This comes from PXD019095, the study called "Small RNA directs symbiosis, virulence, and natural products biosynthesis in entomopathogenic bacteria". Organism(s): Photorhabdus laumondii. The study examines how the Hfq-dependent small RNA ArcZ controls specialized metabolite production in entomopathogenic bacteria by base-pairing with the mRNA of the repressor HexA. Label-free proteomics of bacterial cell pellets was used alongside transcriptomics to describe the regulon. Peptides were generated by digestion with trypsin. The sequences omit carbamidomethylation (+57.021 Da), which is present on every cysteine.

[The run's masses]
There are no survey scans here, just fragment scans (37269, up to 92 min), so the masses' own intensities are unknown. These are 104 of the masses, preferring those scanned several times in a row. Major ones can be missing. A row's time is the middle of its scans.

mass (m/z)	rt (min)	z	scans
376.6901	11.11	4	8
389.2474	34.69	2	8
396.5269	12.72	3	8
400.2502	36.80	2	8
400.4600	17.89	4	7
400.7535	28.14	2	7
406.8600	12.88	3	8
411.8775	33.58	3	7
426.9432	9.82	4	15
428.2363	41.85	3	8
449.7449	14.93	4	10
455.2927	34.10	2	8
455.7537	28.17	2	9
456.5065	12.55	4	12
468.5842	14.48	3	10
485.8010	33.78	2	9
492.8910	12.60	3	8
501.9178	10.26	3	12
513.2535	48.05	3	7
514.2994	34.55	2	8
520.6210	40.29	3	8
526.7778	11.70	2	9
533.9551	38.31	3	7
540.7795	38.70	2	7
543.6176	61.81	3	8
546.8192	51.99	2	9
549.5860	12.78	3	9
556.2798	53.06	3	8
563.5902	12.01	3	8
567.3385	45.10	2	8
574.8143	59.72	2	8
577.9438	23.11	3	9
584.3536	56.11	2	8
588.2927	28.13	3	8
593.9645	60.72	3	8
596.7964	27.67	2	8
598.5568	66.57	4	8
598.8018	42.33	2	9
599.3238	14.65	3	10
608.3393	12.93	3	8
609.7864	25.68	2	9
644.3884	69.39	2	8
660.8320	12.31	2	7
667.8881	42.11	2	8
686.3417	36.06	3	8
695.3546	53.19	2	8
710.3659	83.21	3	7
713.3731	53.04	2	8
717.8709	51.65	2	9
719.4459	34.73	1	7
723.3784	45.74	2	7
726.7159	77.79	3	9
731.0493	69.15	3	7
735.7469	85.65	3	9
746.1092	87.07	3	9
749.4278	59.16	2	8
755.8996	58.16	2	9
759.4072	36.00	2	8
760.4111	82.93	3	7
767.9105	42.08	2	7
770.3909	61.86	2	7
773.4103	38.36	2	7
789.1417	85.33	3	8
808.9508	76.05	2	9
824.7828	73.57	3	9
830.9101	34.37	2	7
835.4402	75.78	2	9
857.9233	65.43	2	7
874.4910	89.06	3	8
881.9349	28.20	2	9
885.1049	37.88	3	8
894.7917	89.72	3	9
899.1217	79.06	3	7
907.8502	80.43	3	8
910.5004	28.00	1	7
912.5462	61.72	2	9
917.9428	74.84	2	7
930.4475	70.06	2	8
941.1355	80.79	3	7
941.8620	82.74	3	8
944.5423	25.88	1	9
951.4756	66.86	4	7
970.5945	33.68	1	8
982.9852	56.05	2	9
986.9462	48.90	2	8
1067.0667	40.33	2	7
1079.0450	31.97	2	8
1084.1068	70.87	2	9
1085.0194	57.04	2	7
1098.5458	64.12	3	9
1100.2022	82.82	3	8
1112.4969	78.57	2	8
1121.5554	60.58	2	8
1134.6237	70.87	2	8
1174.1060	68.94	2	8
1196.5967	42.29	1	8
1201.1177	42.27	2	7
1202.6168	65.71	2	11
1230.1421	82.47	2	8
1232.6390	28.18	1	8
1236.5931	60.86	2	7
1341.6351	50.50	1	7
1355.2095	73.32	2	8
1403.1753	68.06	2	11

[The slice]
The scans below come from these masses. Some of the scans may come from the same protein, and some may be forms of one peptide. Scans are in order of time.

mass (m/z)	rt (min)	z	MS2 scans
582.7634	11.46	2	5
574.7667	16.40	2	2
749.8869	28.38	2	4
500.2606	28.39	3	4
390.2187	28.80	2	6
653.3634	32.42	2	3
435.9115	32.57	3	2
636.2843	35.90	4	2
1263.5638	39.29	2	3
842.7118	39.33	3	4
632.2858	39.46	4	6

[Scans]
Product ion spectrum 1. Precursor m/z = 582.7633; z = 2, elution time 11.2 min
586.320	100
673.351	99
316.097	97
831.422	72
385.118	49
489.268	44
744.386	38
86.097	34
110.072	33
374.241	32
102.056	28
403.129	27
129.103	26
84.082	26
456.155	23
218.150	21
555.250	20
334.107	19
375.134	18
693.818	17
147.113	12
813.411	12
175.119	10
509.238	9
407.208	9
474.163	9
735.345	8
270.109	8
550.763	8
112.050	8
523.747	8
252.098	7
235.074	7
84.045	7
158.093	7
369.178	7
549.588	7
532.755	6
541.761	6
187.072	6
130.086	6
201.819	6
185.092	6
Candidate: EGM(ox)SASPDGVAK
Estimated confidence: confident, 99%
Source protein: Thioredoxin peroxidase (GPY51_09470, A0A6L9JIT7)
Peaks accounted for: {"y6": 586.320, "y7": 673.351, "b3-18": 316.097, "y9": 831.422, "y5": 489.268, "y8": 744.386, "y4": 374.241, "a1": 102.056, "b4-18": 403.129, "y1-18": 129.103, "imm K-17": 84.082, "y2": 218.150, "b3": 334.107, "y1": 147.113, "y9-18": 813.411, "y11-18^2+": 509.238, "y9-18^2+": 407.208, "b5-18": 474.163, "b3-64": 270.109, "parent-64^2+": 550.763, "int. M(ox)S": 235.074, "imm E-18": 84.045, "int. PDGV": 369.178, "b2": 187.072, "y1-17": 130.086, "int. SP": 185.092}

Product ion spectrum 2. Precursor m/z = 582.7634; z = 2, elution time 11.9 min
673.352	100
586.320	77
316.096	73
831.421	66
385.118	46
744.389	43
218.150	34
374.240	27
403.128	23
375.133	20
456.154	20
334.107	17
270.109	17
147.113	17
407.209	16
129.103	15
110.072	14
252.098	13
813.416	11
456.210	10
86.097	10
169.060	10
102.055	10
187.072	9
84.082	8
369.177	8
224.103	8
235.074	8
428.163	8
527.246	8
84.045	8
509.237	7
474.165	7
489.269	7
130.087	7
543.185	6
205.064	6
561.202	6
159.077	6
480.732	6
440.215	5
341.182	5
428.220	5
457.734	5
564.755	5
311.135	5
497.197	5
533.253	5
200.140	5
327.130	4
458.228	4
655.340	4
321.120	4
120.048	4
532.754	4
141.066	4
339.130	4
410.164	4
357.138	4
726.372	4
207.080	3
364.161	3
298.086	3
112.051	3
Same precursor as scan 1. The peaks in common include that scan's y1, y2, y4, y5, y6, y7, y8 and y9.
Candidate: EGM(ox)SASPDGVAK
Estimated confidence: confident, 99%
Source protein: Thioredoxin peroxidase (GPY51_09470, A0A6L9JIT7)
Peaks accounted for: {"y7": 673.352, "y6": 586.320, "b3-18": 316.096, "y9": 831.421, "y8": 744.389, "y2": 218.150, "y4": 374.240, "b4-18": 403.128, "b3": 334.107, "b3-64": 270.109, "y1": 147.113, "y9-18^2+": 407.209, "y1-18": 129.103, "y9-18": 813.416, "b2-18": 169.060, "a1": 102.055, "b2": 187.072, "imm K-17": 84.082, "int. PDGV": 369.177, "int. M(ox)S": 235.074, "imm E-18": 84.045, "y11-18^2+": 509.237, "b5-18": 474.165, "y5": 489.269, "y1-17": 130.087, "int. GM(ox)": 205.064, "b6-18": 561.202, "a2": 159.077, "y10-18^2+": 480.732, "int. PDGVA": 440.215, "y2-18": 200.140, "y7-18": 655.340, "b4-64": 357.138, "y8-18": 726.372, "int. M(ox)S-28": 207.080}

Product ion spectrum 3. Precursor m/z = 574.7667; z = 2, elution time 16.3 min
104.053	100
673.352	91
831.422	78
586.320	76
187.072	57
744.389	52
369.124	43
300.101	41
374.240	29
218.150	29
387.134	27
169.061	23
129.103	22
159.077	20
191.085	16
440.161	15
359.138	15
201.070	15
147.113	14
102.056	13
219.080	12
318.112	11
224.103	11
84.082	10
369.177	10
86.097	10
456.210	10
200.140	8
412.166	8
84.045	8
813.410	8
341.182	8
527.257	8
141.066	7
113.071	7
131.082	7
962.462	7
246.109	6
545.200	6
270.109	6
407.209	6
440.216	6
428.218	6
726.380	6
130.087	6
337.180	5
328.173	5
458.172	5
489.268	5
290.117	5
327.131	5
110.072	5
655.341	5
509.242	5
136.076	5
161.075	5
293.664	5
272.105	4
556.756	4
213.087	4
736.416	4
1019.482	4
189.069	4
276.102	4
Relative to scan 1, the neutral mass is about 15.99 Da lighter. Shared peaks include that scan's y1, y2, y4, y5, y6, y7, y8 and y9. Shifted by that mass: scan 1's b3 to 318.112.
Candidate: EGMSASPDGVAK
Estimated confidence: confident, 99%
Source protein: Thioredoxin peroxidase (GPY51_09470, A0A6L9JIT7)
Peaks accounted for: {"imm M": 104.053, "y7": 673.352, "y9": 831.422, "y6": 586.320, "b2": 187.072, "y8": 744.389, "b3-18": 300.101, "y4": 374.240, "y2": 218.150, "b4-18": 387.134, "b2-18": 169.061, "y1-18": 129.103, "a2": 159.077, "int. MS-28": 191.085, "int. MS-18": 201.070, "y1": 147.113, "a1": 102.056, "int. MS": 219.080, "b3": 318.112, "imm K-17": 84.082, "int. PDGV": 369.177, "y2-18": 200.140, "imm E-18": 84.045, "y9-18": 813.410, "y10": 962.462, "int. SAS": 246.109, "b6-18": 545.200, "int. PDG": 270.109, "y9-18^2+": 407.209, "int. PDGVA": 440.216, "y8-18": 726.380, "y1-17": 130.087, "y7^2+": 337.180, "y7-18^2+": 328.173, "b5-18": 458.172, "y5": 489.268, "a3": 290.117, "y7-18": 655.341, "int. GM-28": 161.075, "y6^2+": 293.664, "int. PD": 213.087, "y11": 1019.482, "int. GM": 189.069, "int. GMS": 276.102}

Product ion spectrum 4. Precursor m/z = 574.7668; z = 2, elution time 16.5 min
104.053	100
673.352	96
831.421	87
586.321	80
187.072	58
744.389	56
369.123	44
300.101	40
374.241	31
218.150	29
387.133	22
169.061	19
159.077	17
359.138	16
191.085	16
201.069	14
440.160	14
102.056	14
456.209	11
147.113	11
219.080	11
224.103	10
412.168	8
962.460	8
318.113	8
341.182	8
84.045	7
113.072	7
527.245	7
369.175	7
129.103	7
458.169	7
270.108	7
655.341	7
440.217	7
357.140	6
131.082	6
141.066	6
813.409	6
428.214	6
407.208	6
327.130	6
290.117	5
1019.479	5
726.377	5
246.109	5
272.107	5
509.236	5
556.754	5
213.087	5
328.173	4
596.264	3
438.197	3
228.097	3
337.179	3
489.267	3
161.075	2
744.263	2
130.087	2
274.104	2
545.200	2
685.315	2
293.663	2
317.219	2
Same precursor as scan 3 and at about the same time. Recurring here: that scan's y6, y6^2+, y7, y7^2+, y8, y9, y10 and y11.
Candidate: EGMSASPDGVAK
Estimated confidence: confident, 99%
Source protein: Thioredoxin peroxidase (GPY51_09470, A0A6L9JIT7)
Peaks accounted for: {"imm M": 104.053, "y7": 673.352, "y9": 831.421, "y6": 586.321, "b2": 187.072, "y8": 744.389, "b3-18": 300.101, "y4": 374.241, "y2": 218.150, "b4-18": 387.133, "b2-18": 169.061, "a2": 159.077, "int. MS-28": 191.085, "int. MS-18": 201.069, "a1": 102.056, "y1": 147.113, "int. MS": 219.080, "y10": 962.460, "b3": 318.113, "imm E-18": 84.045, "int. PDGV": 369.175, "y1-18": 129.103, "b5-18": 458.169, "int. PDG": 270.108, "y7-18": 655.341, "int. PDGVA": 440.217, "int. SPDG": 357.140, "y9-18": 813.409, "y9-18^2+": 407.208, "a3": 290.117, "y11": 1019.479, "y8-18": 726.377, "int. SAS": 246.109, "int. PD": 213.087, "y7-18^2+": 328.173, "int. SAS-18": 228.097, "y7^2+": 337.179, "y5": 489.267, "y1-17": 130.087, "b6-18": 545.200, "y6^2+": 293.663, "y3": 317.219}

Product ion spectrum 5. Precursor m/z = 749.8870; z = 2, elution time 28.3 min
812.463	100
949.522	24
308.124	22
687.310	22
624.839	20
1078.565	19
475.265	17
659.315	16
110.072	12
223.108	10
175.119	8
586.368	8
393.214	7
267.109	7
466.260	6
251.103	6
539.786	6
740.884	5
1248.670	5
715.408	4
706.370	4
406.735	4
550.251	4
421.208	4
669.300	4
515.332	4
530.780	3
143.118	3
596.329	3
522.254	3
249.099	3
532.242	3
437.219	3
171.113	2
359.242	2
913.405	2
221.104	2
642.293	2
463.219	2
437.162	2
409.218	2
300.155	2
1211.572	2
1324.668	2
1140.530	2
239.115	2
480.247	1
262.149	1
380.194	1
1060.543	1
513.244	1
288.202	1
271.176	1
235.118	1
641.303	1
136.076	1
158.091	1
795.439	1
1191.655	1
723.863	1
Candidate: SYGIEHPEAGVALR
Estimated confidence: confident, 99%
Source protein: Thioredoxin peroxidase (GPY51_09470, A0A6L9JIT7)
Peaks accounted for: {"y8": 812.463, "y9": 949.522, "b3": 308.124, "b6": 687.310, "y12^2+": 624.839, "y10": 1078.565, "y9^2+": 475.265, "a6": 659.315, "imm H": 110.072, "a2": 223.108, "y1": 175.119, "y6": 586.368, "a4": 393.214, "int. EH": 267.109, "y9-18^2+": 466.260, "b2": 251.103, "y10^2+": 539.786, "parent-18^2+": 740.884, "y12": 1248.670, "y7": 715.408, "y13^2+": 706.370, "y8^2+": 406.735, "b5": 550.251, "b4": 421.208, "b6-18": 669.300, "y5": 515.332, "y10-18^2+": 530.780, "int. GI-28": 143.118, "y11^2+": 596.329, "a5": 522.254, "int. EH-18": 249.099, "b5-18": 532.242, "int. GIEH": 437.219, "int. GI": 171.113, "y3": 359.242, "b8": 913.405, "int. YGIE": 463.219, "int. GIE": 300.155, "b12": 1211.572, "b11": 1140.530, "int. EH-28": 239.115, "int. IEH": 380.194, "y2": 288.202, "y2-17": 271.176, "int. HP": 235.118, "imm Y": 136.076, "y1-17": 158.091, "y8-17": 795.439, "y11": 1191.655}

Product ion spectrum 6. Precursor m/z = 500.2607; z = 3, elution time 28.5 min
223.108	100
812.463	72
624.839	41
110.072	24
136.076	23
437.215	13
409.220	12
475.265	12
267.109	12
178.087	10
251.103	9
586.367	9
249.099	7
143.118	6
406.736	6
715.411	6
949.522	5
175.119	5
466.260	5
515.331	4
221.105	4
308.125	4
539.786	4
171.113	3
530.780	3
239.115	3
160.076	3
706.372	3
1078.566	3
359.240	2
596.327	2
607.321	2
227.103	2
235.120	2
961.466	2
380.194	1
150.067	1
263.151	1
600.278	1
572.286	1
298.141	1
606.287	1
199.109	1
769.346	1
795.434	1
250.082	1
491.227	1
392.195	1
The same neutral mass as scan 5, at another charge and at about the same time. Shared peaks include that scan's y8^2+, y9, y9^2+, y10, y10^2+, y11^2+, y12^2+ and y13^2+.
Candidate: SYGIEHPEAGVALR
Estimated confidence: confident, 99%
Source protein: Thioredoxin peroxidase (GPY51_09470, A0A6L9JIT7)
Peaks accounted for: {"a2": 223.108, "y8": 812.463, "y12^2+": 624.839, "imm H": 110.072, "imm Y": 136.076, "int. GIEH": 437.215, "y9^2+": 475.265, "int. EH": 267.109, "b2": 251.103, "y6": 586.367, "int. EH-18": 249.099, "int. GI-28": 143.118, "y8^2+": 406.736, "y7": 715.411, "y9": 949.522, "y1": 175.119, "y9-18^2+": 466.260, "y5": 515.331, "b3": 308.125, "y10^2+": 539.786, "int. GI": 171.113, "y10-18^2+": 530.780, "int. EH-28": 239.115, "y13^2+": 706.372, "y10": 1078.566, "y3": 359.240, "y11^2+": 596.327, "int. PE": 227.103, "int. HP": 235.120, "int. IEH": 380.194, "int. PEA": 298.141, "b12^2+": 606.287, "int. PE-28": 199.109, "y8-17": 795.434}

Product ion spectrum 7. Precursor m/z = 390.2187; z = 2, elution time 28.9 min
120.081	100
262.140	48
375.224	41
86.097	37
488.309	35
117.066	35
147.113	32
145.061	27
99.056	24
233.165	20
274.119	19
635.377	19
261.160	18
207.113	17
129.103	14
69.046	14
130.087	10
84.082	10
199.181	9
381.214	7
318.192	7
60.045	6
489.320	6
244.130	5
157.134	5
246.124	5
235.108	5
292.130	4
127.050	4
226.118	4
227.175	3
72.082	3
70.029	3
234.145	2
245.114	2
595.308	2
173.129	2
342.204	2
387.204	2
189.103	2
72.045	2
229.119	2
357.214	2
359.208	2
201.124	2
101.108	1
Candidate: GSFLIDK
Estimated confidence: confident, 99%
Source protein: Thioredoxin peroxidase (GPY51_09470, A0A6L9JIT7)
Peaks accounted for: {"imm F": 120.081, "y2": 262.140, "y3": 375.224, "imm L/I": 86.097, "y4": 488.309, "a2": 117.066, "y1": 147.113, "b2": 145.061, "int. FL-28": 233.165, "b3-18": 274.119, "y5": 635.377, "int. FL": 261.160, "int. SF-28": 207.113, "y1-18": 129.103, "y1-17": 130.087, "imm K-17": 84.082, "int. LI-28": 199.181, "parent-18^2+": 381.214, "y5^2+": 318.192, "imm S": 60.045, "y4 isotope": 489.320, "y2-18": 244.130, "int. SF": 235.108, "b3": 292.130, "b2-18": 127.050, "int. LI": 227.175, "y2-17": 245.114, "int. LID": 342.204, "b4-18": 387.204, "int. ID": 229.119, "y3-18": 357.214, "int. ID-28": 201.124, "imm K": 101.108}

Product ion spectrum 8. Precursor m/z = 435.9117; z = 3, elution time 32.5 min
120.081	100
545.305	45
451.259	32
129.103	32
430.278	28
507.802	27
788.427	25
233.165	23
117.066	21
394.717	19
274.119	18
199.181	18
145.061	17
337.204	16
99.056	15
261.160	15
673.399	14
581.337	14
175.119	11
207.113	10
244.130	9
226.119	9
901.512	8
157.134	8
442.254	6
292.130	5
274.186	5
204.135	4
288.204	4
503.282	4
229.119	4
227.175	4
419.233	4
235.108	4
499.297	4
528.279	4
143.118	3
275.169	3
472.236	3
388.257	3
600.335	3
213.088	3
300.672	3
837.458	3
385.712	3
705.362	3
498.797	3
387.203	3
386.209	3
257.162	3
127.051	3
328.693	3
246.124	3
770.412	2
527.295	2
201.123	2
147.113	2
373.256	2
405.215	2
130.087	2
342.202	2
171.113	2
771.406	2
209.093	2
Compared with scan 7, the neutral mass is about 526.29 Da heavier. The peaks in common include that scan's b2 and b3. Shifted by that mass, divided by the ion's charge: scan 7's y1 to 673.399 (y6 here), y2 to 788.427 (y7 here), y3 to 901.512 (y8 here), y5^2+ to 581.337 (y10^2+ here).
Candidate: GSFLIDKN(deam)GVVR
Estimated confidence: confident, 99%
Source protein: Thioredoxin peroxidase (GPY51_09470, A0A6L9JIT7)
Peaks accounted for: {"imm F": 120.081, "y5": 545.305, "y8^2+": 451.259, "y4": 430.278, "y9^2+": 507.802, "y7": 788.427, "int. FL-28": 233.165, "a2": 117.066, "y7^2+": 394.717, "b3-18": 274.119, "int. LI-28": 199.181, "b2": 145.061, "y6^2+": 337.204, "int. FL": 261.160, "y6": 673.399, "y10^2+": 581.337, "y1": 175.119, "int. SF-28": 207.113, "int. DK": 244.130, "y8": 901.512, "y8-18^2+": 442.254, "b3": 292.130, "y2": 274.186, "int. ID": 229.119, "int. LI": 227.175, "int. SF": 235.108, "y5-17": 528.279, "int. IDKN(deam)": 472.236, "y7-18^2+": 385.712, "y9-18^2+": 498.797, "b4-18": 387.203, "y7-18^2+ isotope": 386.209, "y2-17": 257.162, "b2-18": 127.051, "y6-17^2+": 328.693, "y7-18": 770.412, "int. ID-28": 201.123, "y3": 373.256, "b4": 405.215, "int. LID": 342.202, "y7-17": 771.406}

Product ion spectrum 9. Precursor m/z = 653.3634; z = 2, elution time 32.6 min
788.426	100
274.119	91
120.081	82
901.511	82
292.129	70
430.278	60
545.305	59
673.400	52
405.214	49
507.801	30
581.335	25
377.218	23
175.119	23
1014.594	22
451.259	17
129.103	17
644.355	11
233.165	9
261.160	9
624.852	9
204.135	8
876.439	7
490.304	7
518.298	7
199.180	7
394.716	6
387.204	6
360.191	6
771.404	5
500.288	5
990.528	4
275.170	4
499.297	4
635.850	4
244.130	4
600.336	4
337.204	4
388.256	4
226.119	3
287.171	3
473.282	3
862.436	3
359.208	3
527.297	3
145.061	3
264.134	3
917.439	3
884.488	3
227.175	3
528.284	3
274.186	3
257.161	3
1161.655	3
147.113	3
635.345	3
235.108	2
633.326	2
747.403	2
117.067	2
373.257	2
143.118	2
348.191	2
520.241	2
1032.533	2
Same neutral mass as scan 8, in a different charge state and at about the same time. Recurring here: scan 8's y6, y6^2+, y7, y7^2+, y8, y8^2+, y9^2+ and y10^2+.
Candidate: GSFLIDKN(deam)GVVR
Estimated confidence: confident, 99%
Source protein: Thioredoxin peroxidase (GPY51_09470, A0A6L9JIT7)
Peaks accounted for: {"y7": 788.426, "b3-18": 274.119, "imm F": 120.081, "y8": 901.511, "b3": 292.129, "y4": 430.278, "y5": 545.305, "y6": 673.400, "b4": 405.214, "y9^2+": 507.801, "y10^2+": 581.335, "a4": 377.218, "y1": 175.119, "y9": 1014.594, "y8^2+": 451.259, "parent-18^2+": 644.355, "int. FL-28": 233.165, "int. FL": 261.160, "y11^2+": 624.852, "b8": 876.439, "a5": 490.304, "b5": 518.298, "int. LI-28": 199.180, "y7^2+": 394.716, "b4-18": 387.204, "y7-17": 771.404, "b5-18": 500.288, "int. DK": 244.130, "y6^2+": 337.204, "b2": 145.061, "a3": 264.134, "y8-17": 884.488, "int. LI": 227.175, "y5-17": 528.284, "y2": 274.186, "y2-17": 257.161, "y10": 1161.655, "int. SF": 235.108, "b6": 633.326, "a2": 117.067, "y3": 373.257, "int. SFL": 348.191, "b10": 1032.533}

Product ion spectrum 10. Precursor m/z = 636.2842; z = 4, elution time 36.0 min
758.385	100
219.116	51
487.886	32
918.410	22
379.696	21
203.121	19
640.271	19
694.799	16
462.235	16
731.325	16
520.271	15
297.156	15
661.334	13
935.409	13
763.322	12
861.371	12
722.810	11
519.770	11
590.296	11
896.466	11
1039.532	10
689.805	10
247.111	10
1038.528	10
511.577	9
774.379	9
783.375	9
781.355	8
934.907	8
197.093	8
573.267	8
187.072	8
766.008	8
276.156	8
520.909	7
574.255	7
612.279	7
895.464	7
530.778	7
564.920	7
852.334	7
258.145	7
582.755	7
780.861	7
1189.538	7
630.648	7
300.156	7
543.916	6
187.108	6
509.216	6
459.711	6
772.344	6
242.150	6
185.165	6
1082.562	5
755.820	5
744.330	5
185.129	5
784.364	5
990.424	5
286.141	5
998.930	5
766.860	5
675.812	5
Candidate: M(ox)VDALQFHEEHGDVCPAQWEK
Estimated confidence: confident, 99%
Source protein: Thioredoxin peroxidase (GPY51_09470, A0A6L9JIT7)
Peaks accounted for: {"y6": 758.385, "a2": 219.116, "y7": 918.410, "y6^2+": 379.696, "y3": 462.235, "int. PAQ": 297.156, "y5": 661.334, "y15^2+ isotope": 935.409, "b13^2+": 763.322, "y14^2+": 861.371, "y4": 590.296, "b2": 247.111, "y15^2+": 934.907, "y4-17": 573.267, "int. DA": 187.072, "y19^3+": 766.008, "y2": 276.156, "int. PAQWE": 612.279, "y2-18": 258.145, "y10": 1189.538, "int. DAL": 300.156, "b13^3+": 509.216, "y7^2+": 459.711, "int. LQ": 242.150, "int. AL": 185.129, "y16-17^2+": 990.424, "int. VDA": 286.141, "y16^2+": 998.930}

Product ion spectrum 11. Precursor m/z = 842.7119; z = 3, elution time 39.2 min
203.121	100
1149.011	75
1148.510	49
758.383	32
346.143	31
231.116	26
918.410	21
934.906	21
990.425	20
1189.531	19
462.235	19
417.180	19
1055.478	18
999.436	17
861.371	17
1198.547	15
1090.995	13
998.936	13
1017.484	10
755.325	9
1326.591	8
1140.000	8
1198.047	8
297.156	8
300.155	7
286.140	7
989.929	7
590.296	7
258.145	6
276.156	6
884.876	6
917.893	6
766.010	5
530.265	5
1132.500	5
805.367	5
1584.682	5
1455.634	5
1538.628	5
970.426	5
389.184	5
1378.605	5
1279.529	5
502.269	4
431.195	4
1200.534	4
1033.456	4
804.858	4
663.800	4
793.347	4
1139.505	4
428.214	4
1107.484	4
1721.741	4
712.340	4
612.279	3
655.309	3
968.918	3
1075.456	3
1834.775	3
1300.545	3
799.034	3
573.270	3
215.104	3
Compared with scan 10, this peptide measures about 15.99 Da lighter. Recurring here: scan 10's y4, y6, y7, y10, y14^2+, y15^2+, y16^2+ and y19^3+. Shifted by that mass, divided by the ion's charge: scan 10's b2 to 231.116, b13^2+ to 755.325.
Candidate: MVDALQFHEEHGDVCPAQWEK
Estimated confidence: confident, 99%
Source protein: Thioredoxin peroxidase (GPY51_09470, A0A6L9JIT7)
Peaks accounted for: {"a2": 203.121, "y19^2+ isotope": 1149.011, "y19^2+": 1148.510, "y6": 758.383, "b3": 346.143, "b2": 231.116, "y7": 918.410, "y15^2+": 934.906, "y16-17^2+": 990.425, "y10": 1189.531, "y3": 462.235, "b4": 417.180, "y17^2+": 1055.478, "y16^2+ isotope": 999.436, "y14^2+": 861.371, "y20^2+ isotope": 1198.547, "y18^2+": 1090.995, "y16^2+": 998.936, "y8": 1017.484, "b13^2+": 755.325, "y11": 1326.591, "y19-17^2+": 1140.000, "y20^2+": 1198.047, "int. PAQ": 297.156, "int. DAL": 300.155, "int. VDA": 286.140, "y16-18^2+": 989.929, "y4": 590.296, "y2-18": 258.145, "y2": 276.156, "b15^2+": 884.876, "y19^3+": 766.010, "b5": 530.265, "y9": 1132.500, "b14^2+ isotope": 805.367, "y13": 1584.682, "y12": 1455.634, "a4": 389.184, "a5": 502.269, "b10": 1200.534, "b14^2+": 804.858, "y11^2+": 663.800, "y19-18^2+": 1139.505, "int. DALQ": 428.214, "y14": 1721.741, "int. PAQWE": 612.279, "b17^2+": 968.918, "y20^3+": 799.034, "y4-17": 573.270, "int. VD": 215.104}

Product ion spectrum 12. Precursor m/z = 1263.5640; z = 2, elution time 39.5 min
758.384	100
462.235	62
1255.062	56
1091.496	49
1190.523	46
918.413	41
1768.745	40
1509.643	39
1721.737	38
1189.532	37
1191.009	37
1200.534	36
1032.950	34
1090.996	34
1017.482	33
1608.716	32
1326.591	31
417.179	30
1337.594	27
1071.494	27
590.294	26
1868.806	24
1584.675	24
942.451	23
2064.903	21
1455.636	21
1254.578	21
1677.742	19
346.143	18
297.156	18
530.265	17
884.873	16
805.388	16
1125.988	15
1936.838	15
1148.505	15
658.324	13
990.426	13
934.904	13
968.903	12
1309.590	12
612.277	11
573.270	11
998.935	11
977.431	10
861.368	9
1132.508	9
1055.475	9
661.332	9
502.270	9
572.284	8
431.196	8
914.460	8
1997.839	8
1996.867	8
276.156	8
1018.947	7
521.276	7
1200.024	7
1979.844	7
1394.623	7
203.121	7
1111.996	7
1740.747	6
Same neutral mass as scan 11, in a different charge state and at about the same time. Shared peaks include that scan's y13, y14, y14^2+, y15^2+, y16^2+, y17^2+, y18^2+ and y19^2+.
Candidate: MVDALQFHEEHGDVCPAQWEK
Estimated confidence: confident, 99%
Source protein: Thioredoxin peroxidase (GPY51_09470, A0A6L9JIT7)
Peaks accounted for: {"y6": 758.384, "y3": 462.235, "parent-17^2+": 1255.062, "y18^2+ isotope": 1091.496, "y10 isotope": 1190.523, "y7": 918.413, "b15": 1768.745, "b13": 1509.643, "y14": 1721.737, "y10": 1189.532, "b10": 1200.534, "b18^2+": 1032.950, "y18^2+": 1090.996, "y8": 1017.482, "b14": 1608.716, "y11": 1326.591, "b4": 417.179, "b11": 1337.594, "b9": 1071.494, "y4": 590.294, "y15": 1868.806, "y13": 1584.675, "b8": 942.451, "b18": 2064.903, "y12": 1455.636, "b3": 346.143, "int. PAQ": 297.156, "b5": 530.265, "b15^2+": 884.873, "b7": 805.388, "b19^2+": 1125.988, "b17": 1936.838, "y19^2+": 1148.505, "b6": 658.324, "y16-17^2+": 990.426, "y15^2+": 934.904, "a11": 1309.590, "int. PAQWE": 612.277, "y4-17": 573.270, "y16^2+": 998.935, "y14^2+": 861.368, "y9": 1132.508, "y17^2+": 1055.475, "y5": 661.332, "a5": 502.270, "y4-18": 572.284, "a8": 914.460, "y16 isotope": 1997.839, "y16": 1996.867, "y2": 276.156, "y16-17": 1979.844, "b12": 1394.623, "a2": 203.121, "a15": 1740.747}

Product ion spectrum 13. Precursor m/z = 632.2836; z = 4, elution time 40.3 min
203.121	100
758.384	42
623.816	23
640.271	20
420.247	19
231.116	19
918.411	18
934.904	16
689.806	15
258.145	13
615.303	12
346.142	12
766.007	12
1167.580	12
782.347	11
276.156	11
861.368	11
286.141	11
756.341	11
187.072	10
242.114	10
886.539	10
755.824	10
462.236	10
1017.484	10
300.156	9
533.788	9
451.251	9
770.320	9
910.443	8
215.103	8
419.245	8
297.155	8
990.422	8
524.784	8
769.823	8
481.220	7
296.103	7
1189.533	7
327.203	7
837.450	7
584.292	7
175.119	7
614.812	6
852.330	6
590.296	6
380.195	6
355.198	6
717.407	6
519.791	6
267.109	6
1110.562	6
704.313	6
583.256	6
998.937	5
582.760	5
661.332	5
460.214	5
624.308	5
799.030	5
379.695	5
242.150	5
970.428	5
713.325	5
Same neutral mass as scan 12, at another charge. Recurring here: that scan's y5, y6, y7, y8, y10, y14^2+, y15^2+ and y16^2+.
Candidate: MVDALQFHEEHGDVCPAQWEK
Estimated confidence: confident, 99%
Source protein: Thioredoxin peroxidase (GPY51_09470, A0A6L9JIT7)
Peaks accounted for: {"a2": 203.121, "y6": 758.384, "b2": 231.116, "y7": 918.411, "y15^2+": 934.904, "y2-18": 258.145, "b3": 346.142, "y19^3+": 766.007, "y2": 276.156, "y14^2+": 861.368, "int. VDA": 286.141, "int. DA": 187.072, "y3": 462.236, "y8": 1017.484, "int. DAL": 300.156, "int. VD": 215.103, "int. PAQ": 297.155, "y16-17^2+": 990.422, "y10": 1189.533, "y4": 590.296, "int. HE": 267.109, "y16^2+": 998.937, "y5": 661.332, "y20^3+": 799.030, "y6^2+": 379.695, "int. LQ": 242.150}

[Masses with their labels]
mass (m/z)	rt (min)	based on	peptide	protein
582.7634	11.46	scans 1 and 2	EGM(ox)SASPDGVAK	Thioredoxin peroxidase (A0A6L9JIT7)
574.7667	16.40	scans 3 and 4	EGMSASPDGVAK	Thioredoxin peroxidase (A0A6L9JIT7)
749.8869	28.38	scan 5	SYGIEHPEAGVALR	Thioredoxin peroxidase (A0A6L9JIT7)
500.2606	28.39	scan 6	SYGIEHPEAGVALR	Thioredoxin peroxidase (A0A6L9JIT7)
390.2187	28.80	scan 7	GSFLIDK	Thioredoxin peroxidase (A0A6L9JIT7)
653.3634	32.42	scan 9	GSFLIDKN(deam)GVVR	Thioredoxin peroxidase (A0A6L9JIT7)
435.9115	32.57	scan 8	GSFLIDKN(deam)GVVR	Thioredoxin peroxidase (A0A6L9JIT7)
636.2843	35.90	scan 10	M(ox)VDALQFHEEHGDVCPAQWEK	Thioredoxin peroxidase (A0A6L9JIT7)
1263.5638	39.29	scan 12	MVDALQFHEEHGDVCPAQWEK	Thioredoxin peroxidase (A0A6L9JIT7)
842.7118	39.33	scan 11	MVDALQFHEEHGDVCPAQWEK	Thioredoxin peroxidase (A0A6L9JIT7)
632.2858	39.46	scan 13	MVDALQFHEEHGDVCPAQWEK	Thioredoxin peroxidase (A0A6L9JIT7)

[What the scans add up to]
- Scans 1, 2, 3, 4, 5, 6, 7, 8, 9, 10, 11, 12 and 13: 5 peptides of Thioredoxin peroxidase (GPY51_09470, A0A6L9JIT7). These scans cover residues 113-138, 157-177 and 180-191 of its 200 residues.